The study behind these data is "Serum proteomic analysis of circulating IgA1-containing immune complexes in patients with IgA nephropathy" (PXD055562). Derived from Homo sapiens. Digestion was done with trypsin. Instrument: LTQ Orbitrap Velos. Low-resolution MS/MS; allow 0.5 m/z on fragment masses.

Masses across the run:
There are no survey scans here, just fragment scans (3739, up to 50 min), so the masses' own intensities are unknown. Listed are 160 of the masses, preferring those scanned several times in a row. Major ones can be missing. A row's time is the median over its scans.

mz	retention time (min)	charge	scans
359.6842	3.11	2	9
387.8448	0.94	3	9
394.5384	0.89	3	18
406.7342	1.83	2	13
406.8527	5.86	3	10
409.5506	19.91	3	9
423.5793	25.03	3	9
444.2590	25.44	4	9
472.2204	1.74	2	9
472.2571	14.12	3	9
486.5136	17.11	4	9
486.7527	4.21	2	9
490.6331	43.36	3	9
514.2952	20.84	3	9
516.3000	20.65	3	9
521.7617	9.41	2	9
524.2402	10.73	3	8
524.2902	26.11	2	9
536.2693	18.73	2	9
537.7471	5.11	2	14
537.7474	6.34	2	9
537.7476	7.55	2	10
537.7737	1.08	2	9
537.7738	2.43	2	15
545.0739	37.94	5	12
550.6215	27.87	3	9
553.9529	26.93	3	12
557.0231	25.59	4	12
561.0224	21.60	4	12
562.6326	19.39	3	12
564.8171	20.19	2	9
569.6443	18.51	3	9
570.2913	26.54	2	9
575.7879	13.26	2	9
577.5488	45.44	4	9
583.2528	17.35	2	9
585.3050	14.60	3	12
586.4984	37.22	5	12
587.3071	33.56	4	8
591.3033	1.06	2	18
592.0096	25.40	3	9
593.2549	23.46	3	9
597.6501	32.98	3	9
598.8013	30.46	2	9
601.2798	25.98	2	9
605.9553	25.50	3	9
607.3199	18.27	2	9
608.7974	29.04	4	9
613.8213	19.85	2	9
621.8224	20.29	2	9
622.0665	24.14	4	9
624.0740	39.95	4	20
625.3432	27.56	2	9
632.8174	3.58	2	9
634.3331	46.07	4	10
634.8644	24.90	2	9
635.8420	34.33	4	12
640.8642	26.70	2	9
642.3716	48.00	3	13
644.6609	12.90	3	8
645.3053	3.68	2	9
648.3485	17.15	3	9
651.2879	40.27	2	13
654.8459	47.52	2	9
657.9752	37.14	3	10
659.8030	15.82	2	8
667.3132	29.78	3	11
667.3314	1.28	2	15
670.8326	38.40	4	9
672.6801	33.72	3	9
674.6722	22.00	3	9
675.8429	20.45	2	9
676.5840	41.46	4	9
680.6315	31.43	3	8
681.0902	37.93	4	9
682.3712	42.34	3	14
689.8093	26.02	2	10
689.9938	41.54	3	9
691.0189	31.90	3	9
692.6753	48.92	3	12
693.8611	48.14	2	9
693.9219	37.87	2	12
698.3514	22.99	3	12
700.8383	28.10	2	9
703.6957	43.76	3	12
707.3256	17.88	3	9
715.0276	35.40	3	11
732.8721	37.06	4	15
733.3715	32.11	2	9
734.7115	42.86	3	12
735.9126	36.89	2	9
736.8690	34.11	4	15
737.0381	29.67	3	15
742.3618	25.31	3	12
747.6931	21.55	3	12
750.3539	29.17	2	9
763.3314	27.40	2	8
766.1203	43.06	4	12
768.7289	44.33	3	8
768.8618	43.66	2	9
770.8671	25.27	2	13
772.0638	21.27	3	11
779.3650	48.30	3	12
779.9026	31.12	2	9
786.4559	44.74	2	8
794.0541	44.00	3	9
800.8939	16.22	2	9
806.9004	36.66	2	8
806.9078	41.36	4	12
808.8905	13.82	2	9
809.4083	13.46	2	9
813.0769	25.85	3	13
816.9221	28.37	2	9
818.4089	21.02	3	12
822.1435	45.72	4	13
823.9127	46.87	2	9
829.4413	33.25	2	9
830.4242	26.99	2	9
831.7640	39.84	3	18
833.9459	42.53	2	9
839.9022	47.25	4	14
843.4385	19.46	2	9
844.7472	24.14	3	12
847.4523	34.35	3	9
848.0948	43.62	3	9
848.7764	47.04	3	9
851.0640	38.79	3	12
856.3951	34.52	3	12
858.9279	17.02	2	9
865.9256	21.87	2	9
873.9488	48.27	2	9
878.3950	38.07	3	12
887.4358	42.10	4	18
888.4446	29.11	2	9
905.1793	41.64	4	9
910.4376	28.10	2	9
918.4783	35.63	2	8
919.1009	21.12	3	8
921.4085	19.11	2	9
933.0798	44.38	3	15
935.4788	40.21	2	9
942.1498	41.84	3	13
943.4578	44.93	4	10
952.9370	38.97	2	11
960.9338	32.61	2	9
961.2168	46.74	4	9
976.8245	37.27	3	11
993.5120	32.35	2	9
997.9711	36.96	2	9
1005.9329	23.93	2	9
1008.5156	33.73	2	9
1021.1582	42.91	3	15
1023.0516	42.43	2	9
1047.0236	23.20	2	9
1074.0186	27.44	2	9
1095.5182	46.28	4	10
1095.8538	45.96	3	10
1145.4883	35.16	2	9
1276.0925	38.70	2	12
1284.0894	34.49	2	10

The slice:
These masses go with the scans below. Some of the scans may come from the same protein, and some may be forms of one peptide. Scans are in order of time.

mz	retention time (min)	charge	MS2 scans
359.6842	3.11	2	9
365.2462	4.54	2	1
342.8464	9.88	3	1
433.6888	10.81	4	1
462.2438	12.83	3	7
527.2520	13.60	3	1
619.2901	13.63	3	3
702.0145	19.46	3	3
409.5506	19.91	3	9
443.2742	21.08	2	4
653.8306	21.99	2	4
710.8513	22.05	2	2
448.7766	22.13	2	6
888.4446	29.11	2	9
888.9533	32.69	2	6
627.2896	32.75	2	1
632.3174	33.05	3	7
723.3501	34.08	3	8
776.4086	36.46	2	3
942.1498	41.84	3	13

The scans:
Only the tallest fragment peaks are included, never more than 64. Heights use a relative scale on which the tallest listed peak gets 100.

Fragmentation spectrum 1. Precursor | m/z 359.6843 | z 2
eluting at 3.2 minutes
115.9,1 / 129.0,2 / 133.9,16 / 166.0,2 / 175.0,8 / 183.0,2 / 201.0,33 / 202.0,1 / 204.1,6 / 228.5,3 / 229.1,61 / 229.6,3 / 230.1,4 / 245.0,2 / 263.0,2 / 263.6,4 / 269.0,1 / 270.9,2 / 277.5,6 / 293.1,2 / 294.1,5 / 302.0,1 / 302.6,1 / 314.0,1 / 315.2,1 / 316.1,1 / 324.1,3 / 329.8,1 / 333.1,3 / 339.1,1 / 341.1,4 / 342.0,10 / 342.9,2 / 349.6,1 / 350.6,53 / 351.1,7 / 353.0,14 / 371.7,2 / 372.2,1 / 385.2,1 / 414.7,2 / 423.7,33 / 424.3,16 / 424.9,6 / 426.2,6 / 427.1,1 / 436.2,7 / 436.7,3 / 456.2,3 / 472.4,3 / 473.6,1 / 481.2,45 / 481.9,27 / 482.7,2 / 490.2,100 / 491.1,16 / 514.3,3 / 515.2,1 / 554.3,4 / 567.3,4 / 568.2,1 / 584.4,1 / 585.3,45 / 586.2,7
Annotated peaks: none made
ID: no confident match

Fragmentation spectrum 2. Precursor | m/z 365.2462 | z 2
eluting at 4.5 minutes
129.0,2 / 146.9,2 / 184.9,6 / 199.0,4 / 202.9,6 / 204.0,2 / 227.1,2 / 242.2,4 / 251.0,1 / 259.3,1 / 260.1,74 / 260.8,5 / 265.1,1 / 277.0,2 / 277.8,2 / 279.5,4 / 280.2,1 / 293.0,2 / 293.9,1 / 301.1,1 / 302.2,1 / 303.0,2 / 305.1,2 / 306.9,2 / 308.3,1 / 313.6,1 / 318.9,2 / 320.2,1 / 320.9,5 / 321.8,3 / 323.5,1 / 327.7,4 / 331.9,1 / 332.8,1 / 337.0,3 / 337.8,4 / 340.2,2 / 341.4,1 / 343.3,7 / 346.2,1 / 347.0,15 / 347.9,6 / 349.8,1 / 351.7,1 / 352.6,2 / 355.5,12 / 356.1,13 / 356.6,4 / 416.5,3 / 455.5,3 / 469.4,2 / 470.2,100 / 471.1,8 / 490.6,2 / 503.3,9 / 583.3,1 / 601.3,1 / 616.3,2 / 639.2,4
Annotated peaks:
503.3,y(5)
227.1,b(2)
356.1,precursor-H2O^2
ID: LIIAATK
Confidence: 50%
Alternative assignments: LILVSGK, 5%

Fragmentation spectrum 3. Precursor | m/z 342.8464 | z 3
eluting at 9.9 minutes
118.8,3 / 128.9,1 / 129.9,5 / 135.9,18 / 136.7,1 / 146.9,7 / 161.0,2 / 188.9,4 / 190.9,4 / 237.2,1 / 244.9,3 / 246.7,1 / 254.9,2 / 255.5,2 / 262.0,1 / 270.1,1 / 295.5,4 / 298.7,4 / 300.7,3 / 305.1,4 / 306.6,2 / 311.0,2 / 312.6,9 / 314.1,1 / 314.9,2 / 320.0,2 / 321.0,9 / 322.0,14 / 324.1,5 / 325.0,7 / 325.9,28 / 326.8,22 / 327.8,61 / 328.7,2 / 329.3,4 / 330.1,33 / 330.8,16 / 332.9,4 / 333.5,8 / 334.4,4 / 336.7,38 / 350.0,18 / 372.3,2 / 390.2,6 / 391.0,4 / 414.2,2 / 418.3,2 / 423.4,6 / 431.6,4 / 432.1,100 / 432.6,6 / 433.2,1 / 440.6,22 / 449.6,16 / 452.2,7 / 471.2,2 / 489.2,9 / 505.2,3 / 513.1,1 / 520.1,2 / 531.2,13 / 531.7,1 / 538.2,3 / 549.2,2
Annotated peaks:
146.9,y(1)
390.2,y(3)
489.2,y(4)
432.1,y(7)^2
350.0,b(2)
538.2,b(4)
440.6,b(7)^2
330.1,y(6)-H2O^2
322.0,a(2)
336.7,precursor-H2O^3
135.9,immonium Y
ID: YWSTVKDK
Confidence: 99%

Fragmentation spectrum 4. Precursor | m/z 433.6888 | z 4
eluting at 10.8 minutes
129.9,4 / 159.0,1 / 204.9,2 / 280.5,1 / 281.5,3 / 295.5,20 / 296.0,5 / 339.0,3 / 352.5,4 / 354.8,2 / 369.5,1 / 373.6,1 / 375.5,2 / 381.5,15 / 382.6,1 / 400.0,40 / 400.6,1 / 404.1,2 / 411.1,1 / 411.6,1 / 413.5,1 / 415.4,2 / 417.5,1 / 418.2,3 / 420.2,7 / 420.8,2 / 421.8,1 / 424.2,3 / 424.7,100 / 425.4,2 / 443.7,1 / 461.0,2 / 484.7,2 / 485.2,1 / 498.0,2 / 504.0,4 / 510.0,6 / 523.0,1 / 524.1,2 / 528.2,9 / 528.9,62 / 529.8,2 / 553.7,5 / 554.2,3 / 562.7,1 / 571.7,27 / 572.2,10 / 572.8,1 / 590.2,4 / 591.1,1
Annotated peaks:
484.7,y(8)^2
528.2,y(9)^2
571.7,y(10)^2
381.5,y(10)^3
404.1,b(4)
590.2,b(5)
295.5,b(5)^2
591.1,b(5) 13C
ID: TCQAWSSM(+15.99)TPHSHSR
Confidence: 90%

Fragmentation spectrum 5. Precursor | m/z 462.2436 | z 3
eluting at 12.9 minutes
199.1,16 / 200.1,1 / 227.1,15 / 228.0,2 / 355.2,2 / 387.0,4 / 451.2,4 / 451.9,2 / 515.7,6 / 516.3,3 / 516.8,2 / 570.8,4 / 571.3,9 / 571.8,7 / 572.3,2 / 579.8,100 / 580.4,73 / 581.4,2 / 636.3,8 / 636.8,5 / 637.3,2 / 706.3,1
Annotated peaks:
451.2,y(8)^2
515.7,y(9)^2
579.8,y(10)^2
387.0,y(10)^3
636.3,y(11)^2
227.1,b(2)
570.8,y(10)-H2O^2
199.1,a(2)
ID: LIQEAPKPECEK
Confidence: 90%

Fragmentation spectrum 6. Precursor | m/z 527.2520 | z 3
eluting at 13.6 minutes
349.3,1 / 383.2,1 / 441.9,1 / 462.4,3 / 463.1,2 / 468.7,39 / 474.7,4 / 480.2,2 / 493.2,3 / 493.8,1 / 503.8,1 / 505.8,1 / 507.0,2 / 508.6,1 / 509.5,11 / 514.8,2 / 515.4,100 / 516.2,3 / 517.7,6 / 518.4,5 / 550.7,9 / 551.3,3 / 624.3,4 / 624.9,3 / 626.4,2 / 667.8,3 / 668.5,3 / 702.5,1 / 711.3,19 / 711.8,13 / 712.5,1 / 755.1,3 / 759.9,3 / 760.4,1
Annotated peaks:
493.2,y(9)^2
550.7,y(10)^2
624.3,y(11)^2
667.8,y(12)^2
711.3,y(13)^2
468.7,y(13)-H2O^3
ID: ASSSFDCGKPQVEPK
Confidence: 99%

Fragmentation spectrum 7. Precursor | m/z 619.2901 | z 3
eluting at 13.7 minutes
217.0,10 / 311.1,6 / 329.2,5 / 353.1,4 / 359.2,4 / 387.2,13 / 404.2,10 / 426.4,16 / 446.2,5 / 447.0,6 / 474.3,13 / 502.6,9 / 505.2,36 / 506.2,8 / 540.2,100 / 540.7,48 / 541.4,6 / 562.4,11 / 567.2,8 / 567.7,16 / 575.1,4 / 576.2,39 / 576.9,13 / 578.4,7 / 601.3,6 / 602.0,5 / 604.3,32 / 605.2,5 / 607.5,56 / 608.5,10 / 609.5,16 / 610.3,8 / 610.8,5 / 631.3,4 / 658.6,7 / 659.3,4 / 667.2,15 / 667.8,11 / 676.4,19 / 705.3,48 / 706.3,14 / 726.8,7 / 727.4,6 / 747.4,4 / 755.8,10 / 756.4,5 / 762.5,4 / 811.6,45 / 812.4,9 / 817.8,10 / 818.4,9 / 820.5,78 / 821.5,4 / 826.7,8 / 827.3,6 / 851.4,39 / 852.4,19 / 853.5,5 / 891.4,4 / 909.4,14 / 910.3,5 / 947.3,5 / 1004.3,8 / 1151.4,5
Annotated peaks:
404.2,y(4)
505.2,y(5)
604.3,y(6)
705.3,y(7)
909.4,y(9)
576.9,y(11)^2
755.8,y(14)^2
820.5,y(15)^2
217.0,b(2)
575.1,b(5)
947.3,b(8)
474.3,b(8)^2
1004.3,b(9)
502.6,b(9)^2
1151.4,b(10)
576.2,b(10)^2
676.4,b(12)^2
726.8,b(13)^2
762.5,b(14)^2
826.7,b(15)^2
387.2,y(4)-NH3
891.4,y(9)-H2O
446.2,y(9)-H2O^2
667.2,b(12)-H2O^2
817.8,b(15)-H2O^2
506.2,y(5) 13C
605.2,y(6) 13C
706.3,y(7) 13C
910.3,y(9) 13C
ID: SEETKENEGFTVTAEGK
Confidence: 99%

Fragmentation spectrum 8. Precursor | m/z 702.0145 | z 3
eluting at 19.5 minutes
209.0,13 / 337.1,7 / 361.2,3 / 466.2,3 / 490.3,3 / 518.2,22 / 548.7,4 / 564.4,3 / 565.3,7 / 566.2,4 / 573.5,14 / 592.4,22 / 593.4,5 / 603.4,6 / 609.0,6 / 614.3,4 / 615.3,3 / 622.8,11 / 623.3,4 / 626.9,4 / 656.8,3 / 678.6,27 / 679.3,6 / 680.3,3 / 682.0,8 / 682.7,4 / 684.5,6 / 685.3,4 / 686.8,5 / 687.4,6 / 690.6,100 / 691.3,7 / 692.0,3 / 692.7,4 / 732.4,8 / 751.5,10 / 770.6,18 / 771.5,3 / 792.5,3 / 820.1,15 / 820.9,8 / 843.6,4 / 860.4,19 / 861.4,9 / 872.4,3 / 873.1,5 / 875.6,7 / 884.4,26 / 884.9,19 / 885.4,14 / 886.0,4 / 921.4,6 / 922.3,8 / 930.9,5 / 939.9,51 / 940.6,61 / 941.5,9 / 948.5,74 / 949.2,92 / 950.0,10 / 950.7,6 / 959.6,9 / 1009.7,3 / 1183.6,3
Annotated peaks:
361.2,y(3)
490.3,y(4)
603.4,y(5)
732.4,y(6)
860.4,y(7)
959.6,y(8)
548.7,y(9)^2
1183.6,y(10)
592.4,y(10)^2
656.8,y(11)^2
770.6,y(13)^2
820.1,y(14)^2
884.4,y(15)^2
948.5,y(16)^2
209.0,b(2)
337.1,b(3)
466.2,b(4)
565.3,b(5)
679.3,b(6)
792.5,b(7)
921.4,b(8)
573.5,b(10)^2
622.8,b(11)^2
686.8,b(12)^2
751.5,b(13)^2
872.4,b(15)^2
678.6,y(17)^3 or b(12)-NH3^2
680.3,b(6) 13C
861.4,y(7) 13C
ID: AHQEVNLESHVQEIEVSR
Confidence: 90%

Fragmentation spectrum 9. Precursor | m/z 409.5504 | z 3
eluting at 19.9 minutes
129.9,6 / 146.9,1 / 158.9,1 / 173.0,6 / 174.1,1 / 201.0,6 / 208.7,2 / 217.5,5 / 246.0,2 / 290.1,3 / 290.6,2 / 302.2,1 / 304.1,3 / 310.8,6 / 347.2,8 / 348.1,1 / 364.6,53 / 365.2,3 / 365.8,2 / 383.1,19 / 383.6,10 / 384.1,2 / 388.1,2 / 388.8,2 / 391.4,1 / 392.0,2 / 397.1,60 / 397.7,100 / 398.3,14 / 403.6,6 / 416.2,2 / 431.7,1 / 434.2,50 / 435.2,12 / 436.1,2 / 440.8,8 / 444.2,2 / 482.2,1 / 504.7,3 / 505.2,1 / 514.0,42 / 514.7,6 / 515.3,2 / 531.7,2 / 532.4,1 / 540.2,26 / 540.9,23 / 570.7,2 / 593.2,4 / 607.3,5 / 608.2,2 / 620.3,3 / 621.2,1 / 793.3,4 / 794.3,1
Annotated peaks:
246.0,y(2)
347.2,y(3)
434.2,y(4)
217.5,y(4)^2
620.3,y(5)
310.8,y(5)^2
514.0,y(8)^2
201.0,b(2)
607.3,b(5)
304.1,b(5)^2
793.3,b(6)
397.7,b(6)^2
540.9,b(9)^2
383.1,y(6)-H2O^2
504.7,y(8)-H2O^2
388.1,b(6)-H2O^2
173.0,a(2)
440.8,b(7)^2 or y(7)-H2O^2
403.6,precursor-H2O^3
435.2,y(4) 13C
608.2,b(5) 13C
794.3,b(6) 13C
ID: SLKDYWSTVK
Confidence: 99%

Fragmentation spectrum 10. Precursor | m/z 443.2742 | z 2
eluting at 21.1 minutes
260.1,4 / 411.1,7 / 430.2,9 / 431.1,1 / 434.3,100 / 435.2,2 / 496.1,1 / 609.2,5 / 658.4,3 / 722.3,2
Annotated peaks:
260.1,y(2)
430.2,y(4)
658.4,y(6)
496.1,b(5)-NH3
609.2,b(6)-NH3
722.3,b(7)-NH3
434.3,precursor-H2O^2
431.1,y(4) 13C
ID: QVDIGLIK
Confidence: 85%

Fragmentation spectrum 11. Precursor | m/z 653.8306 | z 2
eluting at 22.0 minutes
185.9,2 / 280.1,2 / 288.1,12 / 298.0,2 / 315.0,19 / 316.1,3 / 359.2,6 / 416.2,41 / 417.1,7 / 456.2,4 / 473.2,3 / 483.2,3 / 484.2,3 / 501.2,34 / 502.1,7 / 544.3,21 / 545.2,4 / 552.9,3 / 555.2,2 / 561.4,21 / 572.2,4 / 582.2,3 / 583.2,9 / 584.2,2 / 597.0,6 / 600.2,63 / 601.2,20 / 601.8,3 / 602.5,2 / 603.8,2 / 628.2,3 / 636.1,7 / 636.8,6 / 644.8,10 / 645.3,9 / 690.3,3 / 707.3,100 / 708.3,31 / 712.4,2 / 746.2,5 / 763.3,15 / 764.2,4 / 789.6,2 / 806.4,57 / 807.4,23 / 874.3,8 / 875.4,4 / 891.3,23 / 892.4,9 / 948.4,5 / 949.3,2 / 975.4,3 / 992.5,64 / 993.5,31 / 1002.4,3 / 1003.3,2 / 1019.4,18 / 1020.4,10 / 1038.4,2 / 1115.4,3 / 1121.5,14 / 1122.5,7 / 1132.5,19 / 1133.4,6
Annotated peaks: none made
ID: unassigned

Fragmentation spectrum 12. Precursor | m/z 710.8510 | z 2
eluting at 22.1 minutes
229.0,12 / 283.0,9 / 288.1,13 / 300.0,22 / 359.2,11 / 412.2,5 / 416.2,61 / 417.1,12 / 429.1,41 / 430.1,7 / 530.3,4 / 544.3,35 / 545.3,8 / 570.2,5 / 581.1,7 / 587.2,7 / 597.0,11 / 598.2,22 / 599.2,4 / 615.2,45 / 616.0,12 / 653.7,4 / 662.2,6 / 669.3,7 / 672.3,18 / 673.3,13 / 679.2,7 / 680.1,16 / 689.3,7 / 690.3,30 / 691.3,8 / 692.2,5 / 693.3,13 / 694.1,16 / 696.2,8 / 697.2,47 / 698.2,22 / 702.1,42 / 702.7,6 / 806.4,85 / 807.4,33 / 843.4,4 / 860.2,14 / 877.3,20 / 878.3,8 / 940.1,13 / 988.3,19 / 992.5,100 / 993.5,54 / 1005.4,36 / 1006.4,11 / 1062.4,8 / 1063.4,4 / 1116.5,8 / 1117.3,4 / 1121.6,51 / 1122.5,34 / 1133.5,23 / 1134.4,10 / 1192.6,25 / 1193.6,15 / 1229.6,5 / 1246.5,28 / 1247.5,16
Annotated peaks:
288.1,y(2)
359.2,y(3)
416.2,y(4)
544.3,y(5)
806.4,y(7)
992.5,y(8)
1121.6,y(9)
1192.6,y(10)
597.0,y(10)^2
653.7,y(11)^2
229.0,b(2)
300.0,b(3)
429.1,b(4)
615.2,b(5)
877.3,b(7)
1005.4,b(8)
1062.4,b(9)
1133.5,b(10)
1246.5,b(11)
689.3,y(6)-H2O
690.3,y(6)-NH3
283.0,b(3)-NH3
412.2,b(4)-NH3
598.2,b(5)-NH3
697.2,b(6)-NH3
860.2,b(7)-NH3
988.3,b(8)-NH3
1116.5,b(10)-NH3
1229.6,b(11)-NH3
587.2,a(5)
702.1,precursor-H2O^2
417.1,y(4) 13C
430.1,b(4) 13C
545.3,y(5) 13C
599.2,b(5)-NH3 13C
616.0,b(5) 13C
691.3,y(6)-NH3 13C
698.2,b(6)-NH3 13C
807.4,y(7) 13C
878.3,b(7) 13C
993.5,y(8) 13C
1006.4,b(8) 13C
1063.4,b(9) 13C
1117.3,b(10)-NH3 13C
1122.5,y(9) 13C
1134.4,b(10) 13C
1193.6,y(10) 13C
1247.5,b(11) 13C
ID: NNAEWVYQGAIR
Confidence: 99%

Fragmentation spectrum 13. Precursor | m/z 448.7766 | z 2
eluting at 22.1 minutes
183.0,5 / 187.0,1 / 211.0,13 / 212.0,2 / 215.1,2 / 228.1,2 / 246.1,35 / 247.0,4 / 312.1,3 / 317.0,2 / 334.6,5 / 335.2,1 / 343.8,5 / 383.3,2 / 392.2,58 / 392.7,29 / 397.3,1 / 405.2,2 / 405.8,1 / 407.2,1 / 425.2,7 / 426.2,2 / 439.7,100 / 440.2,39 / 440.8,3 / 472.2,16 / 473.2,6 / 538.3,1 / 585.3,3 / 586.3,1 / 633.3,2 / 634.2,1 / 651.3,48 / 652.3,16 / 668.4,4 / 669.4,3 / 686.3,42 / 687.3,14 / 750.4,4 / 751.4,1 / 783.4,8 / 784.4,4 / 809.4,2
Annotated peaks:
246.1,y(2)
472.2,y(4)
585.3,y(5)
686.3,y(6)
343.8,y(6)^2
783.4,y(7)
392.2,y(7)^2
211.0,b(2)
312.1,b(3)
425.2,b(4)
651.3,b(6)
750.4,b(7)
668.4,y(6)-H2O
407.2,b(4)-H2O
633.3,b(6)-H2O
183.0,a(2)
439.7,precursor-H2O^2
426.2,b(4) 13C
473.2,y(4) 13C
634.2,b(6)-H2O 13C
652.3,b(6) 13C
687.3,y(6) 13C
751.4,b(7) 13C
784.4,y(7) 13C
ID: LPTLPEVK
Confidence: 99%

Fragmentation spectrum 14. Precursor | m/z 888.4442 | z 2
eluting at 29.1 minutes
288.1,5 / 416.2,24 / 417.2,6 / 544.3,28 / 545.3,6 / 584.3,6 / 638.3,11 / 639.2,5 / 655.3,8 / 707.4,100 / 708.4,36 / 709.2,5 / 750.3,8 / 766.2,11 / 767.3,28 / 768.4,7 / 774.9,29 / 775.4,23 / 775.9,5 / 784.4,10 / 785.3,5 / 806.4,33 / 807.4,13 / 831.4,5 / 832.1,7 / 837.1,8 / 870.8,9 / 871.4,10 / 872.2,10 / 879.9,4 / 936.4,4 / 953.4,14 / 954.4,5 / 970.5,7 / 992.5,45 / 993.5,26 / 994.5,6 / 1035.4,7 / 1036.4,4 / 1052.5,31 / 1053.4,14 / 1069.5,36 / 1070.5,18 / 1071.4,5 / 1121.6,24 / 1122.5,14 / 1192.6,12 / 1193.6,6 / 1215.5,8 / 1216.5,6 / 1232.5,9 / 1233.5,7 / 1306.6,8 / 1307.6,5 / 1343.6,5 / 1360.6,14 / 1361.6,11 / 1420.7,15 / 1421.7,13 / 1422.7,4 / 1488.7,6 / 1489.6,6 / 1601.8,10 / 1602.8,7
Relative to scan 12, the neutral mass is about 355.19 Da heavier. The peaks in common include that scan's y(2), y(4), y(5), y(7), y(8), y(9) and y(10). Shifted by that mass: scan 12's b(2) to 584.3 (b(5) here), b(3) to 655.3 (b(6) here), b(4) to 784.4 (b(7) here), b(5) to 970.5 (b(8) here), b(7) to 1232.5 (b(10) here).
Annotated peaks:
288.1,y(2)
416.2,y(4)
544.3,y(5)
707.4,y(6)
806.4,y(7)
992.5,y(8)
1121.6,y(9)
1192.6,y(10)
1306.6,y(11)
1420.7,y(12)
774.9,y(13)^2
831.4,y(14)^2
584.3,b(5)
655.3,b(6)
784.4,b(7)
970.5,b(8)
1069.5,b(9)
1232.5,b(10)
1360.6,b(11)
1488.7,b(13)
1601.8,b(14)
638.3,b(6)-NH3
766.2,b(7)-H2O
767.3,b(7)-NH3
953.4,b(8)-NH3
1052.5,b(9)-NH3
1215.5,b(10)-NH3
1343.6,b(11)-NH3
417.2,y(4) 13C
545.3,y(5) 13C
639.2,b(6)-NH3 13C
708.4,y(6) 13C
768.4,b(7)-NH3 13C
785.3,b(7) 13C
807.4,y(7) 13C
954.4,b(8)-NH3 13C
993.5,y(8) 13C
1053.4,b(9)-NH3 13C
1070.5,b(9) 13C
1122.5,y(9) 13C
1193.6,y(10) 13C
1216.5,b(10)-NH3 13C
1233.5,b(10) 13C
1307.6,y(11) 13C
1361.6,b(11) 13C
1421.7,y(12) 13C
1489.6,b(13) 13C
1602.8,b(14) 13C
ID: NLQNNAEWVYQGAIR
Confidence: 99%

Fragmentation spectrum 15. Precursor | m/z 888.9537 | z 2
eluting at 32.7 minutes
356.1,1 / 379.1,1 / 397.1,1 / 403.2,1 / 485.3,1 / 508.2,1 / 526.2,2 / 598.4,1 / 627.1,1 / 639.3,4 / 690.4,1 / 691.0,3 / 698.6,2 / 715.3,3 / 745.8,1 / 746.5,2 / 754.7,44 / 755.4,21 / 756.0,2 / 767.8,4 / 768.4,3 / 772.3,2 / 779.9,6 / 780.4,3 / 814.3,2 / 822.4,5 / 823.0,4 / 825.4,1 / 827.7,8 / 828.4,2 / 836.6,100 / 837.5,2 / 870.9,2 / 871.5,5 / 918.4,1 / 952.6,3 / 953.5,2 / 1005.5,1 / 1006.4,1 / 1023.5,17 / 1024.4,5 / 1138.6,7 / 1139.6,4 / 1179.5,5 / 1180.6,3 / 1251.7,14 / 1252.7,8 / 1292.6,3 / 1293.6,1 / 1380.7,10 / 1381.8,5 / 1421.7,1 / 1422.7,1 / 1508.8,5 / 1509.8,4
Annotated peaks:
397.1,y(3)
526.2,y(4)
639.3,y(5)
768.4,y(6)
1023.5,y(9)
1179.5,y(10)
1292.6,y(11)
767.8,y(13)^2
485.3,b(4)
598.4,b(5)
952.6,b(8)
1138.6,b(10)
1251.7,b(11)
1380.7,b(12)
1508.8,b(13)
836.6,b(14)^2
1005.5,y(9)-H2O
754.7,b(6) or b(13)^2
953.5,b(8) 13C
1024.4,y(9) 13C
1139.6,b(10) 13C
1180.6,y(10) 13C
1252.7,b(11) 13C
1293.6,y(11) 13C
1381.8,b(12) 13C
1509.8,b(13) 13C
ID: LELELRPTGEIEQYS
Confidence: 99%

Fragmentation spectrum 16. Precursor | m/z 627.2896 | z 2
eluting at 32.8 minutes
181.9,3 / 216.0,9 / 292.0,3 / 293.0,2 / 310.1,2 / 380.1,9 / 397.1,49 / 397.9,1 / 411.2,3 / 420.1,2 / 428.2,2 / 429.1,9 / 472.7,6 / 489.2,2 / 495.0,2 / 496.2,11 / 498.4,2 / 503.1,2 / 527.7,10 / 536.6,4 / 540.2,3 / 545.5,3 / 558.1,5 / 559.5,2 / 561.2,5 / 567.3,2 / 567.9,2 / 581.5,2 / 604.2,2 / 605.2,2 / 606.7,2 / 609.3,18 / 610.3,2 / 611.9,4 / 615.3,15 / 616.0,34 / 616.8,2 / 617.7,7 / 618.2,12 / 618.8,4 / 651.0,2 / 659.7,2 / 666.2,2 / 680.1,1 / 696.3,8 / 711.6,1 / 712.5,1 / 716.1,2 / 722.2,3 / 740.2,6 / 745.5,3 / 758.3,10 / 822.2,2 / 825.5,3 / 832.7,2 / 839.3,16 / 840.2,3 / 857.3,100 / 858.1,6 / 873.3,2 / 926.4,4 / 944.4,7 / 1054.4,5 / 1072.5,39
Annotated peaks:
181.9,y(1)
310.1,y(2)
397.1,y(3)
496.2,y(4)
609.3,y(5)
696.3,y(6)
825.5,y(7)
429.1,b(4)
558.1,b(5)
758.3,b(7)
857.3,b(8)
944.4,b(9)
1072.5,b(10)
292.0,y(2)-H2O
380.1,y(3)-NH3
411.2,b(4)-H2O
540.2,b(5)-H2O
740.2,b(7)-H2O
839.3,b(8)-H2O
926.4,b(9)-H2O
1054.4,b(10)-H2O
618.2,precursor-H2O^2
610.3,y(5) 13C
840.2,b(8)-H2O 13C
ID: EPCVESLVSQY
Confidence: 99%

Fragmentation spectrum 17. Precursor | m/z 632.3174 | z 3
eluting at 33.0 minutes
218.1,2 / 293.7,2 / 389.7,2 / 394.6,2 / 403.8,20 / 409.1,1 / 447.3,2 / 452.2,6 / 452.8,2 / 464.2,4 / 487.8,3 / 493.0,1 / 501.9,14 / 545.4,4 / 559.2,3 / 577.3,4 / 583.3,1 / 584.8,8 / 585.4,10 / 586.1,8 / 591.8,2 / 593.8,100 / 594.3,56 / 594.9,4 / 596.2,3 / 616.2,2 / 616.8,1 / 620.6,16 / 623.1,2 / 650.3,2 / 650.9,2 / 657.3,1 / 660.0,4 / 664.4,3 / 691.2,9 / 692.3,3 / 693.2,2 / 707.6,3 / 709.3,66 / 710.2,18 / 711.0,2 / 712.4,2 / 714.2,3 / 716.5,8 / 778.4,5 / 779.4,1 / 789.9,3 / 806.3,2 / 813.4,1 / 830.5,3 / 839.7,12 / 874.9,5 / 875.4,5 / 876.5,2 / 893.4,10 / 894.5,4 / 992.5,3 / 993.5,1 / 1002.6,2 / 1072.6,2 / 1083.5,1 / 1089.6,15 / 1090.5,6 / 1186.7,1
Annotated peaks:
464.2,y(4)
577.3,y(5)
664.4,y(6)
778.4,y(7)
389.7,y(7)^2
893.4,y(8)
992.5,y(9)
1089.6,y(10)
545.4,y(10)^2
593.8,y(11)^2
596.2,b(5)
709.3,b(6)
806.3,b(7)
403.8,b(7)^2
452.2,b(8)^2
501.9,b(9)^2
559.2,b(10)^2
660.0,b(12)^2
716.5,b(13)^2
789.9,b(14)^2
839.7,b(15)^2
487.8,y(9)-H2O^2
584.8,y(11)-H2O^2
691.2,b(6)-H2O
830.5,b(15)-H2O^2
692.3,b(6)-H2O 13C
710.2,b(6) 13C
779.4,y(7) 13C
894.5,y(8) 13C
993.5,y(9) 13C
1090.5,y(10) 13C
ID: EHCPELPPVDNSIFVAK
Confidence: 99%

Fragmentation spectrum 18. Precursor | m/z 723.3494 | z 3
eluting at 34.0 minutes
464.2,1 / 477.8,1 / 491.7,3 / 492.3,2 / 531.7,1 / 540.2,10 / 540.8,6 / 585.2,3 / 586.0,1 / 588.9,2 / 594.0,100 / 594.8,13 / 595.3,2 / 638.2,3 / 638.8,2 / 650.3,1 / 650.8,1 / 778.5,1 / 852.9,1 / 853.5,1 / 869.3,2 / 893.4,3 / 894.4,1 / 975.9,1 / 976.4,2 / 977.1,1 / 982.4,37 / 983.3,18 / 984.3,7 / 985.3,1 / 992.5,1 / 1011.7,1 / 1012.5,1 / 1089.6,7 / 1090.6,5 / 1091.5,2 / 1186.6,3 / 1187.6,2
Compared with scan 17, this peptide measures about 273.10 Da heavier. Recurring here: scan 17's y(8), y(10) and y(11)^2. Moved by the same mass, divided by the ion's charge: scan 17's b(6) to 982.4 (b(9) here), b(9)^2 to 638.2 (b(12)^2 here).
Annotated peaks:
893.4,y(8)
1089.6,y(10)
1186.6,y(11)
594.0,y(11)^2
982.4,b(9)
491.7,b(9)^2
638.2,b(12)^2
540.2,b(5) or b(10)^2
894.4,y(8) 13C
983.3,b(9) 13C
1090.6,y(10) 13C
1187.6,y(11) 13C
ID: SDAEHCPELPPVDNSIFVAK
Confidence: 99%

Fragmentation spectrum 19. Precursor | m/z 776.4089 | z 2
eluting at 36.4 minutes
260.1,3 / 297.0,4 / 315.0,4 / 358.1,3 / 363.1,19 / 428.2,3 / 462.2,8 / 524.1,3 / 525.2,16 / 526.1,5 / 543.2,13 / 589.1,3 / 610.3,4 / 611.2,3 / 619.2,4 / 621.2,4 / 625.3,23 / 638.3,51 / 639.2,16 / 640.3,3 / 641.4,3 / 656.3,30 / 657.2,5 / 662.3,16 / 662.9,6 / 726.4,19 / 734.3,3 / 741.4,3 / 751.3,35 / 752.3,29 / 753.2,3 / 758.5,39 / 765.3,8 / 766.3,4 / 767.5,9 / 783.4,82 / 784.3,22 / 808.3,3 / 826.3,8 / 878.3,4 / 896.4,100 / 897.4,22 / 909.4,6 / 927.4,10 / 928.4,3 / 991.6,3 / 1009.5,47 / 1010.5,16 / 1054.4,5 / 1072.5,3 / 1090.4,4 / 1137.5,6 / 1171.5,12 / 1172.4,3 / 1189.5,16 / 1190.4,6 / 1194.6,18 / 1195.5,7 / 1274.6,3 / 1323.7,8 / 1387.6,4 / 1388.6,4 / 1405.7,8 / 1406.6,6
Annotated peaks:
260.1,y(2)
363.1,y(3)
462.2,y(4)
625.3,y(5)
726.4,y(6)
783.4,y(7)
896.4,y(8)
1009.5,y(9)
1137.5,y(10)
1194.6,y(11)
1323.7,y(12)
662.3,y(12)^2
358.1,b(3)
543.2,b(5)
656.3,b(6)
826.3,b(8)
927.4,b(9)
1090.4,b(10)
1189.5,b(11)
765.3,y(7)-H2O
991.6,y(9)-H2O
525.2,b(5)-H2O
638.3,b(6)-H2O
751.3,b(7)-H2O
808.3,b(8)-H2O
909.4,b(9)-H2O
1072.5,b(10)-H2O
1171.5,b(11)-H2O
1274.6,b(12)-H2O
1387.6,b(13)-H2O
741.4,a(7)
767.5,precursor-H2O^2
657.2,b(6) 13C
784.3,y(7) 13C
897.4,y(8) 13C
928.4,b(9) 13C
1010.5,y(9) 13C
1172.4,b(11)-H2O 13C
1190.4,b(11) 13C
1195.5,y(11) 13C
ID: EVEGQILGTYVCIK
Confidence: 99%

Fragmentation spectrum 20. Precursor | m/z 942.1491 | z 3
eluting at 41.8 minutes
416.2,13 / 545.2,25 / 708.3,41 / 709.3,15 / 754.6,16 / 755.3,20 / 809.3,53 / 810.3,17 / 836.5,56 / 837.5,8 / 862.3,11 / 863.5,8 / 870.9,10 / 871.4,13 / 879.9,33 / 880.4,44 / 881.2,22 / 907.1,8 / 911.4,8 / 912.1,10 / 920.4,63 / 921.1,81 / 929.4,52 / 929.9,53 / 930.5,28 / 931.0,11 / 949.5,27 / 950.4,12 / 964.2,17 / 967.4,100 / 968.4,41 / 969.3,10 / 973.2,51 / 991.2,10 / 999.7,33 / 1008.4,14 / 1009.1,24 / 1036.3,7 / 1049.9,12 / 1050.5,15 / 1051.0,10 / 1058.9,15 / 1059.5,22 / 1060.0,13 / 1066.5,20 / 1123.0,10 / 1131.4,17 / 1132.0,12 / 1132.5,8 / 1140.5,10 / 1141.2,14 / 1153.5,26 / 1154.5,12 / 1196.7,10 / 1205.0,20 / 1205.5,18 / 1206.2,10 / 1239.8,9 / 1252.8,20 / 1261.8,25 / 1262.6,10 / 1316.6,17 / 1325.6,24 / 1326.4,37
Annotated peaks:
416.2,y(3)
545.2,y(4)
708.3,y(5)
809.3,y(6)
880.4,y(7)
967.4,y(8)
1066.5,y(9)
1153.5,y(10)
1316.6,y(11)
1036.3,y(18)^2
836.5,b(14)^2
879.9,b(15)^2
929.9,b(16)^2
973.2,b(17)^2
1008.4,b(18)^2
1059.5,b(19)^2
1140.5,b(20)^2
1205.0,b(21)^2
1261.8,b(22)^2
1325.6,b(23)^2
862.3,y(7)-H2O
870.9,b(15)-H2O^2
920.4,b(16)-H2O^2
1252.8,b(22)-H2O^2
709.3,y(5) 13C
810.3,y(6) 13C
968.4,y(8) 13C
1154.5,y(10) 13C
ID: LELELRPTGEIEQYSVSATYELQR
Confidence: 99%

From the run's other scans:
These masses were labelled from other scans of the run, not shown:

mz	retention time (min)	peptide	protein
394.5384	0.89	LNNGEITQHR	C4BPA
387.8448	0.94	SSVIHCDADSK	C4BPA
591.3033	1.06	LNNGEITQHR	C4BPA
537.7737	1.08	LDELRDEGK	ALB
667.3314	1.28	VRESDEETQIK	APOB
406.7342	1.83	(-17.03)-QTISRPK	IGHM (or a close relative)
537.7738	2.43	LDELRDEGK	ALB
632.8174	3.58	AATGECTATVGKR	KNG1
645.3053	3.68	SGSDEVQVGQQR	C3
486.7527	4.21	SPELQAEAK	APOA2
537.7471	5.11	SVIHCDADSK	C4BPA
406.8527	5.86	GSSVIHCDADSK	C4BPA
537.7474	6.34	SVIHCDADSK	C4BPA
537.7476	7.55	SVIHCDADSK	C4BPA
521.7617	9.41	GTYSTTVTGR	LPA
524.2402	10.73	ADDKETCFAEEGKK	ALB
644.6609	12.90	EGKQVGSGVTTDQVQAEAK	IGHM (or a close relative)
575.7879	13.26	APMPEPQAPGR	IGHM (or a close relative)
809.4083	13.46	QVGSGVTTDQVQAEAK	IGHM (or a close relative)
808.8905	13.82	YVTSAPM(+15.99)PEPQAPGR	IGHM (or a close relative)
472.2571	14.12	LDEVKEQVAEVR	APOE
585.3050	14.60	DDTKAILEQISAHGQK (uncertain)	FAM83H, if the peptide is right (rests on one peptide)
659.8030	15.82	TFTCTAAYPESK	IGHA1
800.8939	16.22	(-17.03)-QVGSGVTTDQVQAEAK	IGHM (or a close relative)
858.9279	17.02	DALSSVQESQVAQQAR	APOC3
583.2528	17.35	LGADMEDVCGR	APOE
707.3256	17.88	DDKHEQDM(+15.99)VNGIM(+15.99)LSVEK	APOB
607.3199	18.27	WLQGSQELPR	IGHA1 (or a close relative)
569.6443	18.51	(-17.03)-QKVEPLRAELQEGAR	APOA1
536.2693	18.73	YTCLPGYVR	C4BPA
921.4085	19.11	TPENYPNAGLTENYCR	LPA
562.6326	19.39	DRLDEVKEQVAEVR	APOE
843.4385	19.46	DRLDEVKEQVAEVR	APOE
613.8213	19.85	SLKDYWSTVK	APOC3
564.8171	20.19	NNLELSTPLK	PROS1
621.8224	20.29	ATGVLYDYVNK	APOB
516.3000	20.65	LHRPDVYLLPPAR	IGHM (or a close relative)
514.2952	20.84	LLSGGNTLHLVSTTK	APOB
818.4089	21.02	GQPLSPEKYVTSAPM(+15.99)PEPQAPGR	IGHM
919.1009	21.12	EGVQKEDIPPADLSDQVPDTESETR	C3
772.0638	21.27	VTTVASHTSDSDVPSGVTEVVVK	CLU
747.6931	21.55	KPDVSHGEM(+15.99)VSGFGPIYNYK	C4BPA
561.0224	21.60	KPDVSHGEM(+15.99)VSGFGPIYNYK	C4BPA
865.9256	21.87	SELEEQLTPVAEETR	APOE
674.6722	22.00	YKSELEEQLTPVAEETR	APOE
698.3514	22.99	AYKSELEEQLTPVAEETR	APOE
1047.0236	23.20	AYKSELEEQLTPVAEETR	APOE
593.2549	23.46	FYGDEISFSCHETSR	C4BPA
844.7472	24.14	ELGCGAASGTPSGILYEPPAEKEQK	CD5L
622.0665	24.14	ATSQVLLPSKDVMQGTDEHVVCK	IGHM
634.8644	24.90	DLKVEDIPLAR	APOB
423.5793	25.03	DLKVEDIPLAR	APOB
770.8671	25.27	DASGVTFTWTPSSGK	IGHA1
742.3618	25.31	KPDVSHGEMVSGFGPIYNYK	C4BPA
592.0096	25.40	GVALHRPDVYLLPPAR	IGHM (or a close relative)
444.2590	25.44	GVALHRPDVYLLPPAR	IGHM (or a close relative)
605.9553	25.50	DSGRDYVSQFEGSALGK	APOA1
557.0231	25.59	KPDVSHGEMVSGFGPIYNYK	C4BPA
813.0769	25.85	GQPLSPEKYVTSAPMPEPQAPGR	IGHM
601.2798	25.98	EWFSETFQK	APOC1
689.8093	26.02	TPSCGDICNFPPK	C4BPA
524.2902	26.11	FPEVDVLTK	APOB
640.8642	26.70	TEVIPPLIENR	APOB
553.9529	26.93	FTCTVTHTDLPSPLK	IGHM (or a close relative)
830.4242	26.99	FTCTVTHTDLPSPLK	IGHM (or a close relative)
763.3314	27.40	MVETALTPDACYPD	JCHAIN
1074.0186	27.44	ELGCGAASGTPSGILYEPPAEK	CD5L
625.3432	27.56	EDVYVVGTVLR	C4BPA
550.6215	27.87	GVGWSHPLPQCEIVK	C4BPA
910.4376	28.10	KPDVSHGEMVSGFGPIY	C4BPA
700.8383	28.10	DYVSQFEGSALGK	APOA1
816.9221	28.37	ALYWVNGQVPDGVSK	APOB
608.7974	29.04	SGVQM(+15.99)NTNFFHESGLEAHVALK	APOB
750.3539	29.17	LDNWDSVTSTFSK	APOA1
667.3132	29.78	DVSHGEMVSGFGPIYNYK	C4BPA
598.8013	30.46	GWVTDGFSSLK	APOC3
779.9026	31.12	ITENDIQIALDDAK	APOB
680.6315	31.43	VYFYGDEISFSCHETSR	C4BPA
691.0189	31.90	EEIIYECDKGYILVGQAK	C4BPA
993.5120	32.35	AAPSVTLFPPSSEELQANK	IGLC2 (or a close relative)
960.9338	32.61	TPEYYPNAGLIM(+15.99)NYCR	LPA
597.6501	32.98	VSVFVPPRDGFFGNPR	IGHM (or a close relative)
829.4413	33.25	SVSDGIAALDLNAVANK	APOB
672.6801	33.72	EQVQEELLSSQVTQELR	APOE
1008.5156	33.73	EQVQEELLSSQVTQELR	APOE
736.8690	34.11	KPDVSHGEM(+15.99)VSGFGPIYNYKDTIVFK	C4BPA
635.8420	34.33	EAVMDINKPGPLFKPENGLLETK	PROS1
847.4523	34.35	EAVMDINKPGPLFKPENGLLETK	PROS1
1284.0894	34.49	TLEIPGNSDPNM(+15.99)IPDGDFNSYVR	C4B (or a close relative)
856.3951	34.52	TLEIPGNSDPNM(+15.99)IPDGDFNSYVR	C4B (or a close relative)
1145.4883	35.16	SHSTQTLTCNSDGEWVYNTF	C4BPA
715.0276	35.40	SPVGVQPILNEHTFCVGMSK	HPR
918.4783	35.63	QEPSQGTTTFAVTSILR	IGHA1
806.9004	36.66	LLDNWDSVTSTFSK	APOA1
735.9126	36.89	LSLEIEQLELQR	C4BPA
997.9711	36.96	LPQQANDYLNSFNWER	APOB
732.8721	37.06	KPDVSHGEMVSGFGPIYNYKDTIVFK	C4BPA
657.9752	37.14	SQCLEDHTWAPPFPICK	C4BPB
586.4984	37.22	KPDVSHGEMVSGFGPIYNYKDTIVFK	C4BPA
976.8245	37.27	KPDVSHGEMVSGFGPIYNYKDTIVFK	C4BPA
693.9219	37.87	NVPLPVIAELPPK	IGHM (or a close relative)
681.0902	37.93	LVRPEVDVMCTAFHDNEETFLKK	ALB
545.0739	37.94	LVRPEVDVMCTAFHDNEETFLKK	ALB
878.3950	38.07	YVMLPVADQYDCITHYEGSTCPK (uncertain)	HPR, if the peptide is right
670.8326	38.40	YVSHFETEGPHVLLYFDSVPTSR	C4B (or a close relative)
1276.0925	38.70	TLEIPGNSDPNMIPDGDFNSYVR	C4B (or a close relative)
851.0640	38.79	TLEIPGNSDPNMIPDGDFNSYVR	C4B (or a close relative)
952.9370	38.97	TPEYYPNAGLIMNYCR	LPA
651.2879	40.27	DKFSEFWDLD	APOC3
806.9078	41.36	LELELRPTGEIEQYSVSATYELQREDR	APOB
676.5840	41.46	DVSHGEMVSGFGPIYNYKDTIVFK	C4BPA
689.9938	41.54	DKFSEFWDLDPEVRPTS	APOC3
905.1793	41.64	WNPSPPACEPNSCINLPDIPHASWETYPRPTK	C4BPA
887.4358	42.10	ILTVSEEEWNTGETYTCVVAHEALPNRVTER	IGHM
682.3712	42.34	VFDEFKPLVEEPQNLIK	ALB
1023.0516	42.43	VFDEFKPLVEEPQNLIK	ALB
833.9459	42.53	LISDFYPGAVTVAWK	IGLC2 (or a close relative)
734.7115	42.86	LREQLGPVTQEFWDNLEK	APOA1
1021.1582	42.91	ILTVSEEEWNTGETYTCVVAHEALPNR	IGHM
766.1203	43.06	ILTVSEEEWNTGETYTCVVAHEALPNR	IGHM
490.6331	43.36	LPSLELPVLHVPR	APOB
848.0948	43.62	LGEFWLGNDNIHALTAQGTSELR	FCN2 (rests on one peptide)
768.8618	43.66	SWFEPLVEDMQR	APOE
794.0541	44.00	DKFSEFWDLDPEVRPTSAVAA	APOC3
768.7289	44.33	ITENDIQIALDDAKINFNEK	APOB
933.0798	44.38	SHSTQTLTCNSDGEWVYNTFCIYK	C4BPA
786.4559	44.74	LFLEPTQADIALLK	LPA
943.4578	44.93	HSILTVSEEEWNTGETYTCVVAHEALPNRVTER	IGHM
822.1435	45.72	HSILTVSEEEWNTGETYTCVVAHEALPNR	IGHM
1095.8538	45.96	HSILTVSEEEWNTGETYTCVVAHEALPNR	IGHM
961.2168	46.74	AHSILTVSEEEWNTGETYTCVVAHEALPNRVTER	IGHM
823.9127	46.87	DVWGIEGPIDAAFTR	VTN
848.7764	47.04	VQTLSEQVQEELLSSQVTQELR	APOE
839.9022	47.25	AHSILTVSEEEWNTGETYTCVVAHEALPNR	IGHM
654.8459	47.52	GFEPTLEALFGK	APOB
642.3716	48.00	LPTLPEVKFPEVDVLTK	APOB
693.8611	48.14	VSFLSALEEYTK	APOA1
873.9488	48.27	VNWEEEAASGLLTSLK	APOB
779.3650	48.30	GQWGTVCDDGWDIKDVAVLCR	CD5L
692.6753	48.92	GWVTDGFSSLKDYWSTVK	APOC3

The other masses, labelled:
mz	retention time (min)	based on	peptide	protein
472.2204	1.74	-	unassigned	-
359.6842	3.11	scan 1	unassigned	-
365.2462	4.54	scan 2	LIIAATK (only a guess)	-
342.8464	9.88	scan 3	YWSTVKDK	APOC3
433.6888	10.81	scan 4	TCQAWSSM(+15.99)TPHSHSR	LPA
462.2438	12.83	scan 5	LIQEAPKPECEK	C4BPB
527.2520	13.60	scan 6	ASSSFDCGKPQVEPK	LPA
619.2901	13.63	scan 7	SEETKENEGFTVTAEGK	C3
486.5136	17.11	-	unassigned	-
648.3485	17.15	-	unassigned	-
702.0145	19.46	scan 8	AHQEVNLESHVQEIEVSR	LPA
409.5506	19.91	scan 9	SLKDYWSTVK	APOC3
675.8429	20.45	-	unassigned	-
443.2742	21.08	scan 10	QVDIGLIK	HP (or a close relative)
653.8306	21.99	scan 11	unassigned	-
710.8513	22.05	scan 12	NNAEWVYQGAIR	APOB
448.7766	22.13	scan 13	LPTLPEVK	APOB
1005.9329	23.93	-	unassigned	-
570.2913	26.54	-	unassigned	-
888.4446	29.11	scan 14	NLQNNAEWVYQGAIR	APOB
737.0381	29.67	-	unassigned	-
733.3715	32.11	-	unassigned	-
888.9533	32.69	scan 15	LELELRPTGEIEQYS	APOB
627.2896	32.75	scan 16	EPCVESLVSQY	APOA2
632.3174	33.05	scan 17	EHCPELPPVDNSIFVAK	C4BPB
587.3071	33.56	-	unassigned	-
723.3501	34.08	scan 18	SDAEHCPELPPVDNSIFVAK	C4BPB
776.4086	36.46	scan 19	EVEGQILGTYVCIK	C4BPB
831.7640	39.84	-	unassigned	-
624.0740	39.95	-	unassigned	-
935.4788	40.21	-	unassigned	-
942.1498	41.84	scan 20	LELELRPTGEIEQYSVSATYELQR	APOB
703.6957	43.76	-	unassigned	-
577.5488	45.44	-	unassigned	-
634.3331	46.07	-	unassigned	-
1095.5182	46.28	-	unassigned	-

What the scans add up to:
- Scans 3 and 9: 2 peptides of Apolipoprotein C-III (APOC3, P02656). These scans cover residues 69-80 of its 99 residues.
- Scans 4, 6 and 8: 3 peptides of Apolipoprotein(a) (LPA, P08519). These scans cover residues 162-176, 1800-1814 and 1878-1895 of its 2040 residues.
- Scans 5, 17, 18 and 19: 4 peptides of C4b-binding protein beta chain (C4BPB, P20851). These scans cover residues 18-51 and 193-204 of its 252 residues.
- Scans 12, 13, 14, 15 and 20: 5 peptides of Apolipoprotein B-100 (APOB, P04114). These scans cover residues 1001-1024, 3783-3790 and 4107-4121 of its 4563 residues.